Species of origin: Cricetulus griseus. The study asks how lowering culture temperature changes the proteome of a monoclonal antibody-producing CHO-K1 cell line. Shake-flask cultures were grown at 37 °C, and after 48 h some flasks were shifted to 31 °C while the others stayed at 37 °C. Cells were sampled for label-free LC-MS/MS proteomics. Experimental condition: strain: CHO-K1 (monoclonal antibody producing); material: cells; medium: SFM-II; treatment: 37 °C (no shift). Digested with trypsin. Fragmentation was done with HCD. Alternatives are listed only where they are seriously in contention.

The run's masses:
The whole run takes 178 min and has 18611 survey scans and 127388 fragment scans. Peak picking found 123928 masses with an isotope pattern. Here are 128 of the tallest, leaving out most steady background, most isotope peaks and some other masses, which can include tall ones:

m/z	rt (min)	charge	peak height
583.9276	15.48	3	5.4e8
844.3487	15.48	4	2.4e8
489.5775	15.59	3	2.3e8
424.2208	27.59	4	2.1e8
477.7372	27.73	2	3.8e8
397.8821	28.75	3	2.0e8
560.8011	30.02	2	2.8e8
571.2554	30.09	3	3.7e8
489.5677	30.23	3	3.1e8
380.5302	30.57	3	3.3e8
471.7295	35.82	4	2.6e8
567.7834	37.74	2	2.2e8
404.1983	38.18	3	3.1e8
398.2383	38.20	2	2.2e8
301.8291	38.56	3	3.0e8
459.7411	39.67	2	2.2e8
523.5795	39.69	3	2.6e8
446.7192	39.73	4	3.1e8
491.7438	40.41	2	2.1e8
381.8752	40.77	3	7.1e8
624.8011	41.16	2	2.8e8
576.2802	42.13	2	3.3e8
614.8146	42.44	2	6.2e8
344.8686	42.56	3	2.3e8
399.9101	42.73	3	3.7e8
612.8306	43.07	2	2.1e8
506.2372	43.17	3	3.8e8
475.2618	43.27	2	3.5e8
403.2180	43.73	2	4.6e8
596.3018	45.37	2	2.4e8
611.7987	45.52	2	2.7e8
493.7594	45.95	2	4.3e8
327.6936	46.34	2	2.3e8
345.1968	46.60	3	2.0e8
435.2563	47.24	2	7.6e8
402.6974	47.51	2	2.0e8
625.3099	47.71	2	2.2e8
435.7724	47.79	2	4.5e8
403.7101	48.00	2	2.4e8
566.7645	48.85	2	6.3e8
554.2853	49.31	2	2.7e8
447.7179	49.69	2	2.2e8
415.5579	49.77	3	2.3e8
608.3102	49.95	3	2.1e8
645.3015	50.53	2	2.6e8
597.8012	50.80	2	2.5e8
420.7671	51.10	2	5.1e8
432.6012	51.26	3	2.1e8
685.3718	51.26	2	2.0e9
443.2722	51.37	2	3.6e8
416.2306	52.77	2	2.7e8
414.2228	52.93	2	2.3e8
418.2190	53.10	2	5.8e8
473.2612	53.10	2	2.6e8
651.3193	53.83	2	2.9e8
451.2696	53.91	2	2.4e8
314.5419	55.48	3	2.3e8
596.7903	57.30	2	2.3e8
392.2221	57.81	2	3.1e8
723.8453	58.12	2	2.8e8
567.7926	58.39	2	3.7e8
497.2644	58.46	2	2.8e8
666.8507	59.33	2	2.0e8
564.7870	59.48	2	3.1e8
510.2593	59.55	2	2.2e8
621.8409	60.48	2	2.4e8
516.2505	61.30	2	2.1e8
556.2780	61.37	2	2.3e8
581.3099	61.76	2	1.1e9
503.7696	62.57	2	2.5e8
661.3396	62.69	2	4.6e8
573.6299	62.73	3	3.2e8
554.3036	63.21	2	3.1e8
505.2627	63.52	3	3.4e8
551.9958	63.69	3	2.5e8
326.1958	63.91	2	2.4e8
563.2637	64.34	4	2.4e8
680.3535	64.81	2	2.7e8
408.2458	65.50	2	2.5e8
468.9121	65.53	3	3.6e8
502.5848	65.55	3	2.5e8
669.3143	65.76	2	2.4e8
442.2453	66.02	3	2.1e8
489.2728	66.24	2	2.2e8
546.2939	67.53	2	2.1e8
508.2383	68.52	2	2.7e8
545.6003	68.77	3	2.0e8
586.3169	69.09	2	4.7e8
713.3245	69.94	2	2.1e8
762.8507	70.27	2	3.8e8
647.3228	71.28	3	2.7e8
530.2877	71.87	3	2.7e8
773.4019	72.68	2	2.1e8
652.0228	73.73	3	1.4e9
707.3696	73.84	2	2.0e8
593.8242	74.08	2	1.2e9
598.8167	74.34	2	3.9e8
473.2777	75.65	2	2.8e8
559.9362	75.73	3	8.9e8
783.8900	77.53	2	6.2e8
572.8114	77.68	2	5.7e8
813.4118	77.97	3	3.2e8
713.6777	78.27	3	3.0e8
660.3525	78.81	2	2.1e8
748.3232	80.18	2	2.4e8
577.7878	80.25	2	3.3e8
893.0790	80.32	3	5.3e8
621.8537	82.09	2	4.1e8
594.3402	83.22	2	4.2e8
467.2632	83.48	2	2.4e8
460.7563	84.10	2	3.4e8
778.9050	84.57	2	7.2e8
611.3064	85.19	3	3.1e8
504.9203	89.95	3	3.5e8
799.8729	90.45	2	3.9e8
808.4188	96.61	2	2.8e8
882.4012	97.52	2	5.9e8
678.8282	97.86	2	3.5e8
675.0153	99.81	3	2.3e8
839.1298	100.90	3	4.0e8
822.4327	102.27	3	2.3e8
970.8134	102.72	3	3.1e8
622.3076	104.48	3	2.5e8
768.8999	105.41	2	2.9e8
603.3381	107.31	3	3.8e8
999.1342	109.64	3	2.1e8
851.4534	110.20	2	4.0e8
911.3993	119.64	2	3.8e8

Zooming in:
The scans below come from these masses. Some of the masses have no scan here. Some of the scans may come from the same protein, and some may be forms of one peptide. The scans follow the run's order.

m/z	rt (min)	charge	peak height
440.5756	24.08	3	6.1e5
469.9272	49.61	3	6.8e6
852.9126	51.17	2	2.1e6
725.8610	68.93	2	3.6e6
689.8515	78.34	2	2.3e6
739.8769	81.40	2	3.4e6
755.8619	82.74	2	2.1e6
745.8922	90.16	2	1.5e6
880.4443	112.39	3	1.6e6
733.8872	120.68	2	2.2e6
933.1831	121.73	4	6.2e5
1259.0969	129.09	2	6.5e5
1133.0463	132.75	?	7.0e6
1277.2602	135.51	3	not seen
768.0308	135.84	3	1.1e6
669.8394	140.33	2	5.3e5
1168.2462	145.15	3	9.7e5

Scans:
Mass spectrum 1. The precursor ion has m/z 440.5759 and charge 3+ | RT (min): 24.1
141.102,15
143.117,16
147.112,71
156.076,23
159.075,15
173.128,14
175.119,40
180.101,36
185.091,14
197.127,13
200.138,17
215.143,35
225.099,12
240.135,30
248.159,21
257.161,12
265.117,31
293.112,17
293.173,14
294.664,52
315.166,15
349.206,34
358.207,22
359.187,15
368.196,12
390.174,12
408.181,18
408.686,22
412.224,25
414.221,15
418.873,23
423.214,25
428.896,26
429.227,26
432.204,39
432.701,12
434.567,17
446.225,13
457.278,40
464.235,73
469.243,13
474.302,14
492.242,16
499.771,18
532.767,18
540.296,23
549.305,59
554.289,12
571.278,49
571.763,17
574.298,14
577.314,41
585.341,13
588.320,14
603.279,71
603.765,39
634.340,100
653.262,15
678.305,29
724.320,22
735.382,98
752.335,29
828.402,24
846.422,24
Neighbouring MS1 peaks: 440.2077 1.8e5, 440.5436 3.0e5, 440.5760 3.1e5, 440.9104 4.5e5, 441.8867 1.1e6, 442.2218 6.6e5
Peaks accounted for:
y6	634.340
y7	735.382
y4	464.235
y1	147.112
y5	577.314
b5	457.278
y3	349.206
b3-17	240.135
y8-18^2	423.214
y8-17	846.422
b4	358.207
y2	248.159
prec-18^3	434.567
b2	200.138
y7-18^2	359.187
b6^2	293.173
b6	585.341
y4-18	446.225
b3	257.161
y7^2	368.196
Sequence: AKGTVQTGLDTTK
Assignment confidence: very strong

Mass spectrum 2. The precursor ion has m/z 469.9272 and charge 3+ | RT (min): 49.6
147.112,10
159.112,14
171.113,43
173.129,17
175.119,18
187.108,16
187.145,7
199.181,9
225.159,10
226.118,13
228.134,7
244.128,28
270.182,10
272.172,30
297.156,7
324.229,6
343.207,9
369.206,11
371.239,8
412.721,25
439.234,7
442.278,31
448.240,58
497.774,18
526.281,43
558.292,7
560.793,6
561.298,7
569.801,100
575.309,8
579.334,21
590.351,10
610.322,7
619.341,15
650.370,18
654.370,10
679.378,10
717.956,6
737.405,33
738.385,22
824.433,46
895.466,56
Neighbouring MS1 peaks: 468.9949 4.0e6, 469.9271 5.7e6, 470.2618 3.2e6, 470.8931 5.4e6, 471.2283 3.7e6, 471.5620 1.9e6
Peaks accounted for:
y12^2	569.801
y9^2	448.240
y9	895.466
y8	824.433
b2	171.113
y11^2	526.281
y7	737.405
y4	442.278
y2	272.172
internal-VSG	244.128
y8^2	412.721
y5	579.334
y6	650.370
y1	175.119
y10^2	497.774
internal-VS	187.108
y13^2	619.341
internal-VS-28	159.112
internal-VSG-18	226.118
y7^2	369.206
b3	270.182
y3	371.239
internal-GVA	228.134
y12-18^2 M+1	561.298
y9-18^2	439.234
y13-18^2	610.322
y12-18^2	560.793
Sequence: GLVSGVASSAHAVPR
Assignment confidence: very strong

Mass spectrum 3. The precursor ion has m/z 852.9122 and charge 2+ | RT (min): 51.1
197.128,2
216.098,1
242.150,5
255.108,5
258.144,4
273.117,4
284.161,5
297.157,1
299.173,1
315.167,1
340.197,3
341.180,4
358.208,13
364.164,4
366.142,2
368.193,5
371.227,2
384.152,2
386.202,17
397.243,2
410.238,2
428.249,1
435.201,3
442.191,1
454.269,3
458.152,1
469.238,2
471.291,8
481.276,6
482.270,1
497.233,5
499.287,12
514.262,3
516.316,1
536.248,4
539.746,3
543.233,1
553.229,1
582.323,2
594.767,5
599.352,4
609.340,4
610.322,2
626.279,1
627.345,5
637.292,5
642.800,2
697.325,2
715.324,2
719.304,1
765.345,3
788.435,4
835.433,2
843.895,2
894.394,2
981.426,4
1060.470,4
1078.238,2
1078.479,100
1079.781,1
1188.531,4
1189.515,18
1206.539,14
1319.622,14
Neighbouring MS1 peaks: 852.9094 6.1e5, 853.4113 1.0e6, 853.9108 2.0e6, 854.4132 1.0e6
Peaks accounted for:
y10	1078.479
y11-17	1189.515
b5	386.202
y12	1319.622
y11	1206.539
a5	358.208
b6	499.287
a6	471.291
b6-18	481.276
b5-18	368.193
b7	627.345
y6	637.292
b4-18	255.108
y11-18^2	594.767
internal-LQ	242.150
y9	981.426
y10-18	1060.470
internal-SGL	258.144
y5	536.248
y11-18	1188.531
y3	364.164
b7-18	609.340
b4	273.117
a7	599.352
y4	435.201
y7	765.345
y10^2	539.746
b7-17	610.322
internal-SGLL	371.227
y8	894.394
internal-QPSE	442.191
b3	216.098
Sequence: GASGLLQPSEQTTAGC(cam)K
Assignment confidence: very strong

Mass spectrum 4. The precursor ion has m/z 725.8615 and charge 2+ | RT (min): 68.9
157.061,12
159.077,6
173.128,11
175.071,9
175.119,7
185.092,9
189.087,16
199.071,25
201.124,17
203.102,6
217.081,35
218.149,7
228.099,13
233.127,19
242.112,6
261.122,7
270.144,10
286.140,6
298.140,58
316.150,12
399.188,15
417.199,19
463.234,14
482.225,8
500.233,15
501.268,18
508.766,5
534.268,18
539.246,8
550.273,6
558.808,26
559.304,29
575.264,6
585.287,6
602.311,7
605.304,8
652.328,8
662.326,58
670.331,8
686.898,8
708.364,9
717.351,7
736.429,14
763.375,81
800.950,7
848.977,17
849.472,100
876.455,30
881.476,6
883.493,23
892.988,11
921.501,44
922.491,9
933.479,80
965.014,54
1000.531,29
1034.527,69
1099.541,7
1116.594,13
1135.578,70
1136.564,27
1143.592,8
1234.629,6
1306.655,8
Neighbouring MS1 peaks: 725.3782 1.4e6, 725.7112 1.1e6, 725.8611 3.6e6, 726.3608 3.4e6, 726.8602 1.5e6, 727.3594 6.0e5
Peaks accounted for:
y8	763.375
y10	933.479
y12	1135.578
y11	1034.527
b3-18	298.140
y7	662.326
b2	217.081
y9	876.455
b2-18	199.071
b4	417.199
y5	534.268
y2-17	201.124
a2	189.087
b5-18	500.233
b4-18	399.188
y4	463.234
b3	316.150
internal-TT-18	185.092
y6	605.304
b7-18	670.331
y2	218.149
prec-17^2	717.351
internal-TG	159.077
internal-TT	203.102
y13	1234.629
b6	575.264
y11-18^2	508.766
Sequence: DTVTTGLTGAANMAK
Assignment confidence: very strong

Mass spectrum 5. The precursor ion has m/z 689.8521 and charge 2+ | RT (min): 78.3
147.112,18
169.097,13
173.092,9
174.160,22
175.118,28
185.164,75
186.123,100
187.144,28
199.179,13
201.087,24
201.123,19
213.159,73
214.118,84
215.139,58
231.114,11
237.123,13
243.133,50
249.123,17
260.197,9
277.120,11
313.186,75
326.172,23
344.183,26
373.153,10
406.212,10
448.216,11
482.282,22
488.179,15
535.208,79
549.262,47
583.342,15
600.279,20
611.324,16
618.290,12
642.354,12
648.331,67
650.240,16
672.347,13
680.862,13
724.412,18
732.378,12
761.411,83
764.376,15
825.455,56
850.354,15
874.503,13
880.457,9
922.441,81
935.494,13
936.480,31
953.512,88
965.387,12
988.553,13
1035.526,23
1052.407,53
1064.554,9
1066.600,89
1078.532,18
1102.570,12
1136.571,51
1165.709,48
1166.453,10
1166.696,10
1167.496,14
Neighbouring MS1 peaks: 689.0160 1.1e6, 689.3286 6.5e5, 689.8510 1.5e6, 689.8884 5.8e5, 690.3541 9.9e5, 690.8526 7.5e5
Peaks accounted for:
y7	761.411
y6	648.331
y5	549.262
y1	175.118
b5-18	600.279
a2	249.123
b4-17	488.179
y8	874.503
y9	988.553
y10	1102.570
b5	618.290
y4	448.216
b2	277.120
b3-18	373.153
Sequence: EFNNLLVTGTDR
Assignment confidence: strong

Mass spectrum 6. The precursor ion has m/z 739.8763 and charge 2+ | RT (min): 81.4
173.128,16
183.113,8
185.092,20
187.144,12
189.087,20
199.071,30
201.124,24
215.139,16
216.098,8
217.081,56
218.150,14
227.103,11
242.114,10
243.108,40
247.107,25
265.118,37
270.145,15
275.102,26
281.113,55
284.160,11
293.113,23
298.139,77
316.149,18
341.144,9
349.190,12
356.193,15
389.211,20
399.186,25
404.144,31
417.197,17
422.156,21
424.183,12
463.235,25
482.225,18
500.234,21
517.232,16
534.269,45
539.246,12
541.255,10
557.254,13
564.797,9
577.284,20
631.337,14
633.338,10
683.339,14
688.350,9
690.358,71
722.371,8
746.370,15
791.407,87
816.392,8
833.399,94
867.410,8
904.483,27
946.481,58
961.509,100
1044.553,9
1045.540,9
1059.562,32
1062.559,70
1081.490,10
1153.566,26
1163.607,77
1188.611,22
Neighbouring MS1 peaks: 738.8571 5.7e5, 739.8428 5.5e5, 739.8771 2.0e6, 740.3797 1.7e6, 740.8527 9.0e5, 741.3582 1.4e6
Peaks accounted for:
y10	961.509
y8	791.407
y12	1163.607
b3-18	298.139
y7	690.358
y11	1062.559
b2	217.081
y5	534.269
b2-18	199.071
y9	904.483
y4	463.235
b4-18	399.186
y2-17	201.124
b5-18	500.234
a2	189.087
b3	316.149
b4	417.197
internal-LT	215.139
y2	218.150
b6-18	557.254
internal-LT-28	187.144
y3	349.190
y6	633.338
y11-17	1045.540
y11-18	1044.553
b7	688.350
Sequence: DTVTTGLTGVANMAK
Assignment confidence: very strong

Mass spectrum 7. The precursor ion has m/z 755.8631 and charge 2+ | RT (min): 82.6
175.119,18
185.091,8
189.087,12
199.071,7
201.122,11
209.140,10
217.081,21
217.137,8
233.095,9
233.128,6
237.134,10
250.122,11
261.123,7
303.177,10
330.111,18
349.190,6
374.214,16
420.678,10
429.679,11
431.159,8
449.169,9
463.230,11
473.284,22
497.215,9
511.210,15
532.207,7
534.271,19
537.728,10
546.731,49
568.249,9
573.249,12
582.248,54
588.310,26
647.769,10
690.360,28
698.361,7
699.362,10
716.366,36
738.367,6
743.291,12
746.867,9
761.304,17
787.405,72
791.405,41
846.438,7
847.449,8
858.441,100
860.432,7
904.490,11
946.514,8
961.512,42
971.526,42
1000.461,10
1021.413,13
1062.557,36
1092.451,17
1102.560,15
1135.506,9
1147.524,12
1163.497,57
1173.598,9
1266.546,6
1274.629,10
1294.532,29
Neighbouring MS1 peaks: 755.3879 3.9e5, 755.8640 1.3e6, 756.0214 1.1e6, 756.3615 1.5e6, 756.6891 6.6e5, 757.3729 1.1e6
Peaks accounted for:
y10	961.512
y8	791.405
y11	1062.557
y7	690.360
b2	217.081
y5	534.271
b3-18	330.111
a2	189.087
y9	904.490
y2-17	201.122
y4	463.230
prec-18^2	746.867
b4	449.169
b4-18	431.159
b5-18	532.207
b2-18	199.071
y3	349.190
Sequence: DTMTTGLTGVANMAK
Assignment confidence: very strong
Probable co-eluting peptide: ADRDESSPYAAMLAAQDVAQR (3+, m/z 755.69): y1 175.119, y2 303.177, y3 374.214, y4 473.284, y5 588.310, y6 716.366, b7 761.304, y7 787.405, y8 858.441, y9 971.526, b10 1092.451, y10 1102.560, b11 1163.497, y11 1173.598, b12 1294.532

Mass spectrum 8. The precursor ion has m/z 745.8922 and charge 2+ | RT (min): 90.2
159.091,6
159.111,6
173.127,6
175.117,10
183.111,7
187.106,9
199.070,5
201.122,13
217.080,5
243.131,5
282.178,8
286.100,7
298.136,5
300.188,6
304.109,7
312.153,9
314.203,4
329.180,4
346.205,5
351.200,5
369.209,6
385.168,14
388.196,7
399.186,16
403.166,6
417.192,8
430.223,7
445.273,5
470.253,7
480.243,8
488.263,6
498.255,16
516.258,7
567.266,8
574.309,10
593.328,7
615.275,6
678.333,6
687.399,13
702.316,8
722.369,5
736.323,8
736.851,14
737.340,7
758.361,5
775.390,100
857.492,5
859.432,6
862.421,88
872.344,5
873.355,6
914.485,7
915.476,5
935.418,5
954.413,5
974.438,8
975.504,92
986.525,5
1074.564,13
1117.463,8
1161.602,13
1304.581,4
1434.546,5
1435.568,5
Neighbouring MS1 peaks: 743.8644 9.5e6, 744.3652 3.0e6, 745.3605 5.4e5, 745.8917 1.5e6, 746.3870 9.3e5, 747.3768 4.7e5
Peaks accounted for:
y6	775.390
y8	975.504
y7	862.421
b4-18	399.186
b5-18	498.255
y10	1161.602
y9	1074.564
b2	201.122
y1	175.117
b3-18	312.153
internal-SV	187.106
internal-SVL-18	282.178
b4	417.192
internal-SES	304.109
b2-18	183.111
b5	516.258
internal-SES-18	286.100
y6^2	388.196
internal-SV-28	159.111
y5	678.333
y8^2	488.263
internal-SVL	300.188
a2	173.127
y6-17	758.361
internal-SE	217.080
internal-SE-18	199.070
Sequence: LSESVLSPPC(cam)FVR
Assignment confidence: strong

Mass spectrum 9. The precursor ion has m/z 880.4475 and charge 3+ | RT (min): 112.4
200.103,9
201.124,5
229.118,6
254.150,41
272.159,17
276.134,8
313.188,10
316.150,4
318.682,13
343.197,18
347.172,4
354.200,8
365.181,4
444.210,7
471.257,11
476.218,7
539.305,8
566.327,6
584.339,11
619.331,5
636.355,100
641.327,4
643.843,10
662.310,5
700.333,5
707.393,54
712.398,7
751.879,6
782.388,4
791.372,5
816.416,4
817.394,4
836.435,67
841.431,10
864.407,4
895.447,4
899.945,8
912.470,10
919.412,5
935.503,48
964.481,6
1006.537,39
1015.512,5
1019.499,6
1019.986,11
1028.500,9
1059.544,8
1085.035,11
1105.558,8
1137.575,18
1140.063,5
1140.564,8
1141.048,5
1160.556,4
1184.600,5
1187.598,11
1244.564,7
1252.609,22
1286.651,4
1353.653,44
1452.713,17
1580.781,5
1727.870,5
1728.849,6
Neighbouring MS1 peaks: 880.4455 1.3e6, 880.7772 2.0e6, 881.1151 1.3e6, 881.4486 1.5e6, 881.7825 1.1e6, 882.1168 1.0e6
Peaks accounted for:
y6	636.355
y8	836.435
y7	707.393
y9	935.503
y13	1353.653
b3-18	254.150
y10	1006.537
y12	1252.609
y11	1137.575
b4	343.197
y14	1452.713
b3	272.159
y6^2	318.682
y20^2	1085.035
b6	584.339
y19-17^2	1019.986
b5	471.257
b11	1187.598
internal-LAQ	313.188
b9	912.470
b8	841.431
y19^2	1028.500
internal-AQ	200.103
internal-FQ	276.134
b10	1059.544
y21-17^2	1140.564
y17^2	899.945
y7^2	354.200
y5	539.305
b7	712.398
internal-QVTD	444.210
y19-18^2	1019.499
b6-18	566.327
y18^2	964.481
internal-VE	229.118
y15	1580.781
y22^2	1184.600
y16	1727.870
y21-18^2	1140.063
internal-SL	201.124
y6-17	619.331
b12	1286.651
internal-AFQ	347.172
internal-VTD	316.150
b9-17	895.447
y15-17^2	782.388
Sequence: ASLAQLQEAFQVTDMAVEAPGGHLR
Assignment confidence: very strong

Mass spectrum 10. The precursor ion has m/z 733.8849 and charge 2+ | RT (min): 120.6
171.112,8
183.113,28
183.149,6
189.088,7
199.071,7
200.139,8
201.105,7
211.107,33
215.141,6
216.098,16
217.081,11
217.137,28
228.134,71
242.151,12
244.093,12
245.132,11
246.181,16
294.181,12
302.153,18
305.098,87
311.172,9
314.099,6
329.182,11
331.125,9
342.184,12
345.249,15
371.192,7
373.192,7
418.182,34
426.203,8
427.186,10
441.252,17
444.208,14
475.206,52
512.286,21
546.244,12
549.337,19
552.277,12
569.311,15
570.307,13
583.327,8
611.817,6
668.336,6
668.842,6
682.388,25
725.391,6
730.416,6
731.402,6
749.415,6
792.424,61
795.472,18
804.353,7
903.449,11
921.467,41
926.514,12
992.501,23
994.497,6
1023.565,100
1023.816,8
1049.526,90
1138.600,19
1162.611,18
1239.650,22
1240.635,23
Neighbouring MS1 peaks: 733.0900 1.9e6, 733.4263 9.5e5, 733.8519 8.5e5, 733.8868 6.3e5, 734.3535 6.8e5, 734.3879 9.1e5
Peaks accounted for:
y8	1023.565
b2	228.134
b2-17	211.107
y5	682.388
y10	1239.650
y8^2	512.286
y9	1138.600
y6	795.472
y3	441.252
y4	569.311
b4	444.208
internal-PML	342.184
y4-17	552.277
y2	294.181
y7	926.514
b3	329.182
b4-17	427.186
internal-NTD	331.125
b3-18	311.172
internal-PMLLQ	583.327
b4-18	426.203
a2	200.139
y10-17^2	611.817
y11-17^2	668.842
y11-18^2	668.336
Sequence: LNTDPMLLQFFK
Assignment confidence: very strong

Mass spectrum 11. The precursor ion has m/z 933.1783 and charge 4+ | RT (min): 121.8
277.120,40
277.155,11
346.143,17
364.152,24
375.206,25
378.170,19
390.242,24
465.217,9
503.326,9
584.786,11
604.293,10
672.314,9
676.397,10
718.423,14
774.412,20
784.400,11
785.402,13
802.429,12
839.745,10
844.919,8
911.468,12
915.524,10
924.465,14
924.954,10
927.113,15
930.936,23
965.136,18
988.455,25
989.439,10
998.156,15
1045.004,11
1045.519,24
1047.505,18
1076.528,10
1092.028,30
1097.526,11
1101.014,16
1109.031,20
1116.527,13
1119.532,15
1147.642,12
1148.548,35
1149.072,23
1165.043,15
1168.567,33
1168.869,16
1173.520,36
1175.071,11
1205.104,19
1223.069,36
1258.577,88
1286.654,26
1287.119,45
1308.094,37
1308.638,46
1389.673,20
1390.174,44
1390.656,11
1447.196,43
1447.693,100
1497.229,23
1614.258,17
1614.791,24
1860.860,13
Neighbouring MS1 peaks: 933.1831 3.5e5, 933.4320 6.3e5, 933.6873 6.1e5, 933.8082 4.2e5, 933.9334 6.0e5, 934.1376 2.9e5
Peaks accounted for:
y26^2 M+1	1447.693
y23^2	1258.577
y25^2 M+1	1390.174
y26^2	1447.196
y24^2	1308.094
y21^2	1173.520
y22^2	1223.069
y11	1168.567
b3	375.206
y18^2	988.455
internal-FES	364.152
y17^2	930.936
y20^2	1109.031
y7	774.412
y25^2	1389.673
internal-VDY	378.170
internal-FES-18	346.143
y27^3	998.156
y21-17^2	1165.043
y17	1860.860
y8	911.468
y11^2	584.786
y10	1097.526
y19^2	1045.004
y5	604.293
y15^2	844.919
Sequence: NIFESFVDYVAVEQLDGDNKYDAGEHGLQEAEK
Assignment confidence: strong

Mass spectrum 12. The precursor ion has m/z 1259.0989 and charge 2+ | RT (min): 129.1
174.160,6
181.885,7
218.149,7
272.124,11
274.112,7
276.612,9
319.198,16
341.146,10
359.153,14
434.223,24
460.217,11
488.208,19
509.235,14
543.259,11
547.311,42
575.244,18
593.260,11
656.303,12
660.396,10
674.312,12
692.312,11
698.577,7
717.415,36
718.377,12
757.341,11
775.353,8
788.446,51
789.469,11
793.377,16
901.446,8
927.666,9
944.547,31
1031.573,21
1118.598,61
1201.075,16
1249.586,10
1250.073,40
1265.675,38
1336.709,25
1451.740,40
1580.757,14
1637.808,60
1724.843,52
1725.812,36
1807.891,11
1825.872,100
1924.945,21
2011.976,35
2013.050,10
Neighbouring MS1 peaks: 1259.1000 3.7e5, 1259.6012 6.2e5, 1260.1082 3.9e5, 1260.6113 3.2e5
Peaks accounted for:
y19	1825.872
y12	1118.598
y17	1637.808
y18	1724.843
y8	788.446
y5	547.311
y15	1451.740
y13	1265.675
y7	717.415
y21	2011.976
y10	944.547
y14	1336.709
y4	434.223
y20	1924.945
y11	1031.573
b5-18	488.208
b6-18	575.244
y3	319.198
b8	793.377
y16	1580.757
b4	359.153
b7-18	674.312
b6	593.260
b3	272.124
b7	692.312
y19-18	1807.891
y6	660.396
b4-18	341.146
b8-18	775.353
y2	218.149
Sequence: DVGSFSVTSGEDAFSSGVAGIIDTAK
Assignment confidence: very strong

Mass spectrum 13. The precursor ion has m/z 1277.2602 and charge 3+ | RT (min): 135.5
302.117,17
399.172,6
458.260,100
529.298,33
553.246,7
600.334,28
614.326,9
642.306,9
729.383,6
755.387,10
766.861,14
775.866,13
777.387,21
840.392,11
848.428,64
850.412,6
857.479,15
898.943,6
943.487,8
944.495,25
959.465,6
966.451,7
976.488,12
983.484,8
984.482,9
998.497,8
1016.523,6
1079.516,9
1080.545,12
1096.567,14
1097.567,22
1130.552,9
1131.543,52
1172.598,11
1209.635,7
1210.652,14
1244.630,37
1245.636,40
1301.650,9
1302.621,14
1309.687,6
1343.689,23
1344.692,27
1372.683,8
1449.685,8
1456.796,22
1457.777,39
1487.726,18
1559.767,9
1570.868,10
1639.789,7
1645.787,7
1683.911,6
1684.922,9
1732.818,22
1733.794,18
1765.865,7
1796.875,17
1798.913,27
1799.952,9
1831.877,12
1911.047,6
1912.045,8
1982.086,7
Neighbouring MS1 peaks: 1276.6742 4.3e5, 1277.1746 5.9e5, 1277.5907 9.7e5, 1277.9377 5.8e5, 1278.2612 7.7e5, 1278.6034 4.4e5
Peaks accounted for:
y4	458.260
b11-18	1131.543
y5	529.298
y6	600.334
y10	944.495
y18	1732.818
b17-17	1733.794
y15	1487.726
b2	302.117
y9	857.479
y19	1831.877
y12	1172.598
y13	1301.650
y14	1372.683
y29-17^2	1449.685
b5	553.246
y17	1645.787
b3	399.172
Sequence: (ac)-MQPPGPPPAYAPANGDFTFVSSADAEDLSGSIAAPDVK
Assignment confidence: strong

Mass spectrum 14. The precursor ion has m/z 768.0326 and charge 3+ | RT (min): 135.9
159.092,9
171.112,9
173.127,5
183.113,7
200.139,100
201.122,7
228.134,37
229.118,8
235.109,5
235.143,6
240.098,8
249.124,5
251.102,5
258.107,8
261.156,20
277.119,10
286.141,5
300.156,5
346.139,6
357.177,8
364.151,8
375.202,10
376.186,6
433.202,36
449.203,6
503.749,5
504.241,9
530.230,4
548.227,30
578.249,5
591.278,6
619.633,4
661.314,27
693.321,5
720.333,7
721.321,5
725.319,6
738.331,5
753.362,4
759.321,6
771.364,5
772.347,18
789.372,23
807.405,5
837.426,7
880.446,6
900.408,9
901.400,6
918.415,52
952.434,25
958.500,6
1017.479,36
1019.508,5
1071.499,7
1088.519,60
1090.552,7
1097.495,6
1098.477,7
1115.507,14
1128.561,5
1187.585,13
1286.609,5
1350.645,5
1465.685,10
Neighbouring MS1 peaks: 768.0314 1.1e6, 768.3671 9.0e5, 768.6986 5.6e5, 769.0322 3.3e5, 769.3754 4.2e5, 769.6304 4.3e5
Peaks accounted for:
a2	200.139
y10	1088.519
y8	918.415
b2	228.134
y9	1017.479
y4	433.202
y5	548.227
y6	661.314
b8	952.434
y7	789.372
y2	261.156
y7-17	772.347
b9	1115.507
y11	1187.585
internal-FE	277.119
b3	375.202
y13	1465.685
y8-18	900.408
b4	504.241
internal-VA	171.112
internal-VEQ	357.177
internal-EQ	258.107
internal-EQ-18	240.098
internal-VE	229.118
internal-FES	364.151
internal-VE-28	201.122
y10-17	1071.499
b7	837.426
b6-18	720.333
b9-17	1098.477
internal-FES-18	346.139
internal-SFVD	449.203
y3	376.186
b5	591.278
y8-17	901.400
b9-18	1097.495
internal-AVE	300.156
internal-SF	235.109
y7-18	771.364
internal-LDG	286.141
y12	1350.645
b6-17	721.321
internal-FE-28	249.124
y5-18	530.230
Sequence: NIFESFVDYVAVEQLDGDNK
Assignment confidence: very strong

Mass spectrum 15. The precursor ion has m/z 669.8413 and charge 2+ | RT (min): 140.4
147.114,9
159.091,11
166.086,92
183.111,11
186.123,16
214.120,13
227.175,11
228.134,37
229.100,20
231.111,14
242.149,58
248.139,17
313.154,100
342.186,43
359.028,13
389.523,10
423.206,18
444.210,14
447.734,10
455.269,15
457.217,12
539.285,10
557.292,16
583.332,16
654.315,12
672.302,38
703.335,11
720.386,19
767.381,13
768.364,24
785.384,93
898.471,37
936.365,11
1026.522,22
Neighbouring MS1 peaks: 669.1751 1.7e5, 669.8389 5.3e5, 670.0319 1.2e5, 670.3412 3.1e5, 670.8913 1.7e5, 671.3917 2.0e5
Peaks accounted for:
y2	313.154
b7	785.384
y1	166.086
internal-LQ	242.149
internal-PML	342.186
b6	672.302
b8	898.471
b2	228.134
b7-17	768.364
b9	1026.522
internal-PM	229.100
internal-PMLL	455.269
b4	444.210
b7-18	767.381
internal-LL	227.175
Sequence: LNTDPMLLQFF
Assignment confidence: very strong

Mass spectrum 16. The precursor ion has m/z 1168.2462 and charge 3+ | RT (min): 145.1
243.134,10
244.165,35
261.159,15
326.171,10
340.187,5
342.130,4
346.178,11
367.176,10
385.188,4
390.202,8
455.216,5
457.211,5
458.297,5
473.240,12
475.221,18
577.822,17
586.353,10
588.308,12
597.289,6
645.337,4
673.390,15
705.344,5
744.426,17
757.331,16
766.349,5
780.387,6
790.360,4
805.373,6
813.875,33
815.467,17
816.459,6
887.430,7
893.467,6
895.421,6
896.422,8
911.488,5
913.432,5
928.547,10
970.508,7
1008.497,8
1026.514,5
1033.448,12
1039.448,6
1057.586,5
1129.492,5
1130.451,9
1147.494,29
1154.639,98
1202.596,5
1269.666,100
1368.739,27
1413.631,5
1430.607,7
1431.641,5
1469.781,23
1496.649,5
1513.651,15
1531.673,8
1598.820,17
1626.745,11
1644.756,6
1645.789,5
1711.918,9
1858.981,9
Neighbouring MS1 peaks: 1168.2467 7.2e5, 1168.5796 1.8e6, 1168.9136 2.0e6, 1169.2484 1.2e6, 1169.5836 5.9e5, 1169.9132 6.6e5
Peaks accounted for:
y13	1269.666
y12	1154.639
y2	244.165
b10	1147.494
y14	1368.739
y15	1469.781
b4	475.221
y9	815.467
y8	744.426
y12^2	577.822
y16	1598.820
y7	673.390
b13-18	1513.651
internal-IF	261.159
b5	588.308
b9	1033.448
b14-18	1626.745
b3	346.178
y6	586.353
internal-PWT-18	367.176
internal-IE	243.134
y10	928.547
b10-17	1130.451
y18	1858.981
y17	1711.918
internal-FLE	390.202
b13	1531.673
b12	1430.607
b14	1644.756
b4-18	457.211
internal-PEL	340.187
b10-18	1129.492
y4	458.297
y11	1057.586
internal-DPEL	455.216
internal-PWT	385.188
internal-PWTIF	645.337
b7	790.360
internal-DPE	342.130
Sequence: TMIELSDNENPWTIFLETVDPELAASGATLPK
Assignment confidence: very strong

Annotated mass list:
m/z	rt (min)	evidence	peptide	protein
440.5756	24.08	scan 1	AKGTVQTGLDTTK	Plin4
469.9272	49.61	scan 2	GLVSGVASSAHAVPR	Plin4
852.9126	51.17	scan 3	GASGLLQPSEQTTAGC(cam)K	Plin4
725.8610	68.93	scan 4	DTVTTGLTGAANMAK	Plin4
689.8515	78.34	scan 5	EFNNLLVTGTDR	Ppfia1
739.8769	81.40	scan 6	DTVTTGLTGVANMAK	Plin4
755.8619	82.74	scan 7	DTMTTGLTGVANMAK	Plin4
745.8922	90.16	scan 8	LSESVLSPPC(cam)FVR	Usp7
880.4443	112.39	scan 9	ASLAQLQEAFQVTDMAVEAPGGHLR	Plin4
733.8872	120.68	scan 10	LNTDPMLLQFFK	Usp7
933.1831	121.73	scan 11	NIFESFVDYVAVEQLDGDNKYDAGEHGLQEAEK	Usp7
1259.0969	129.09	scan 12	DVGSFSVTSGEDAFSSGVAGIIDTAK	Plin4
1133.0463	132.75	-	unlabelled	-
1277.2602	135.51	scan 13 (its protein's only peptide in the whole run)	(ac)-MQPPGPPPAYAPANGDFTFVSSADAEDLSGSIAAPDVK	Yipf4 (rests on one peptide)
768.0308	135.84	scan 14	NIFESFVDYVAVEQLDGDNK	Usp7
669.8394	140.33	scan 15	LNTDPMLLQFF	Usp7
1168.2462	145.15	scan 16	TMIELSDNENPWTIFLETVDPELAASGATLPK	Usp7

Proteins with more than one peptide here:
- Scans 1, 2, 3, 4, 6, 7, 9 and 12: 8 peptides of Perilipin-4 (Plin4, A0A3L7HKZ8). These scans cover residues 72-114, 245-257, 331-345, 430-444, 826-840, 1168-1182 and 1269-1293 of its 1416 residues.
- Scans 8, 10, 11, 14, 15 and 16: 6 peptides of Ubiquitin carboxyl-terminal hydrolase 7 (Usp7, A0A8C2MFA7). These scans cover residues 108-120, 386-418, 674-705 and 857-868 of its 1129 residues.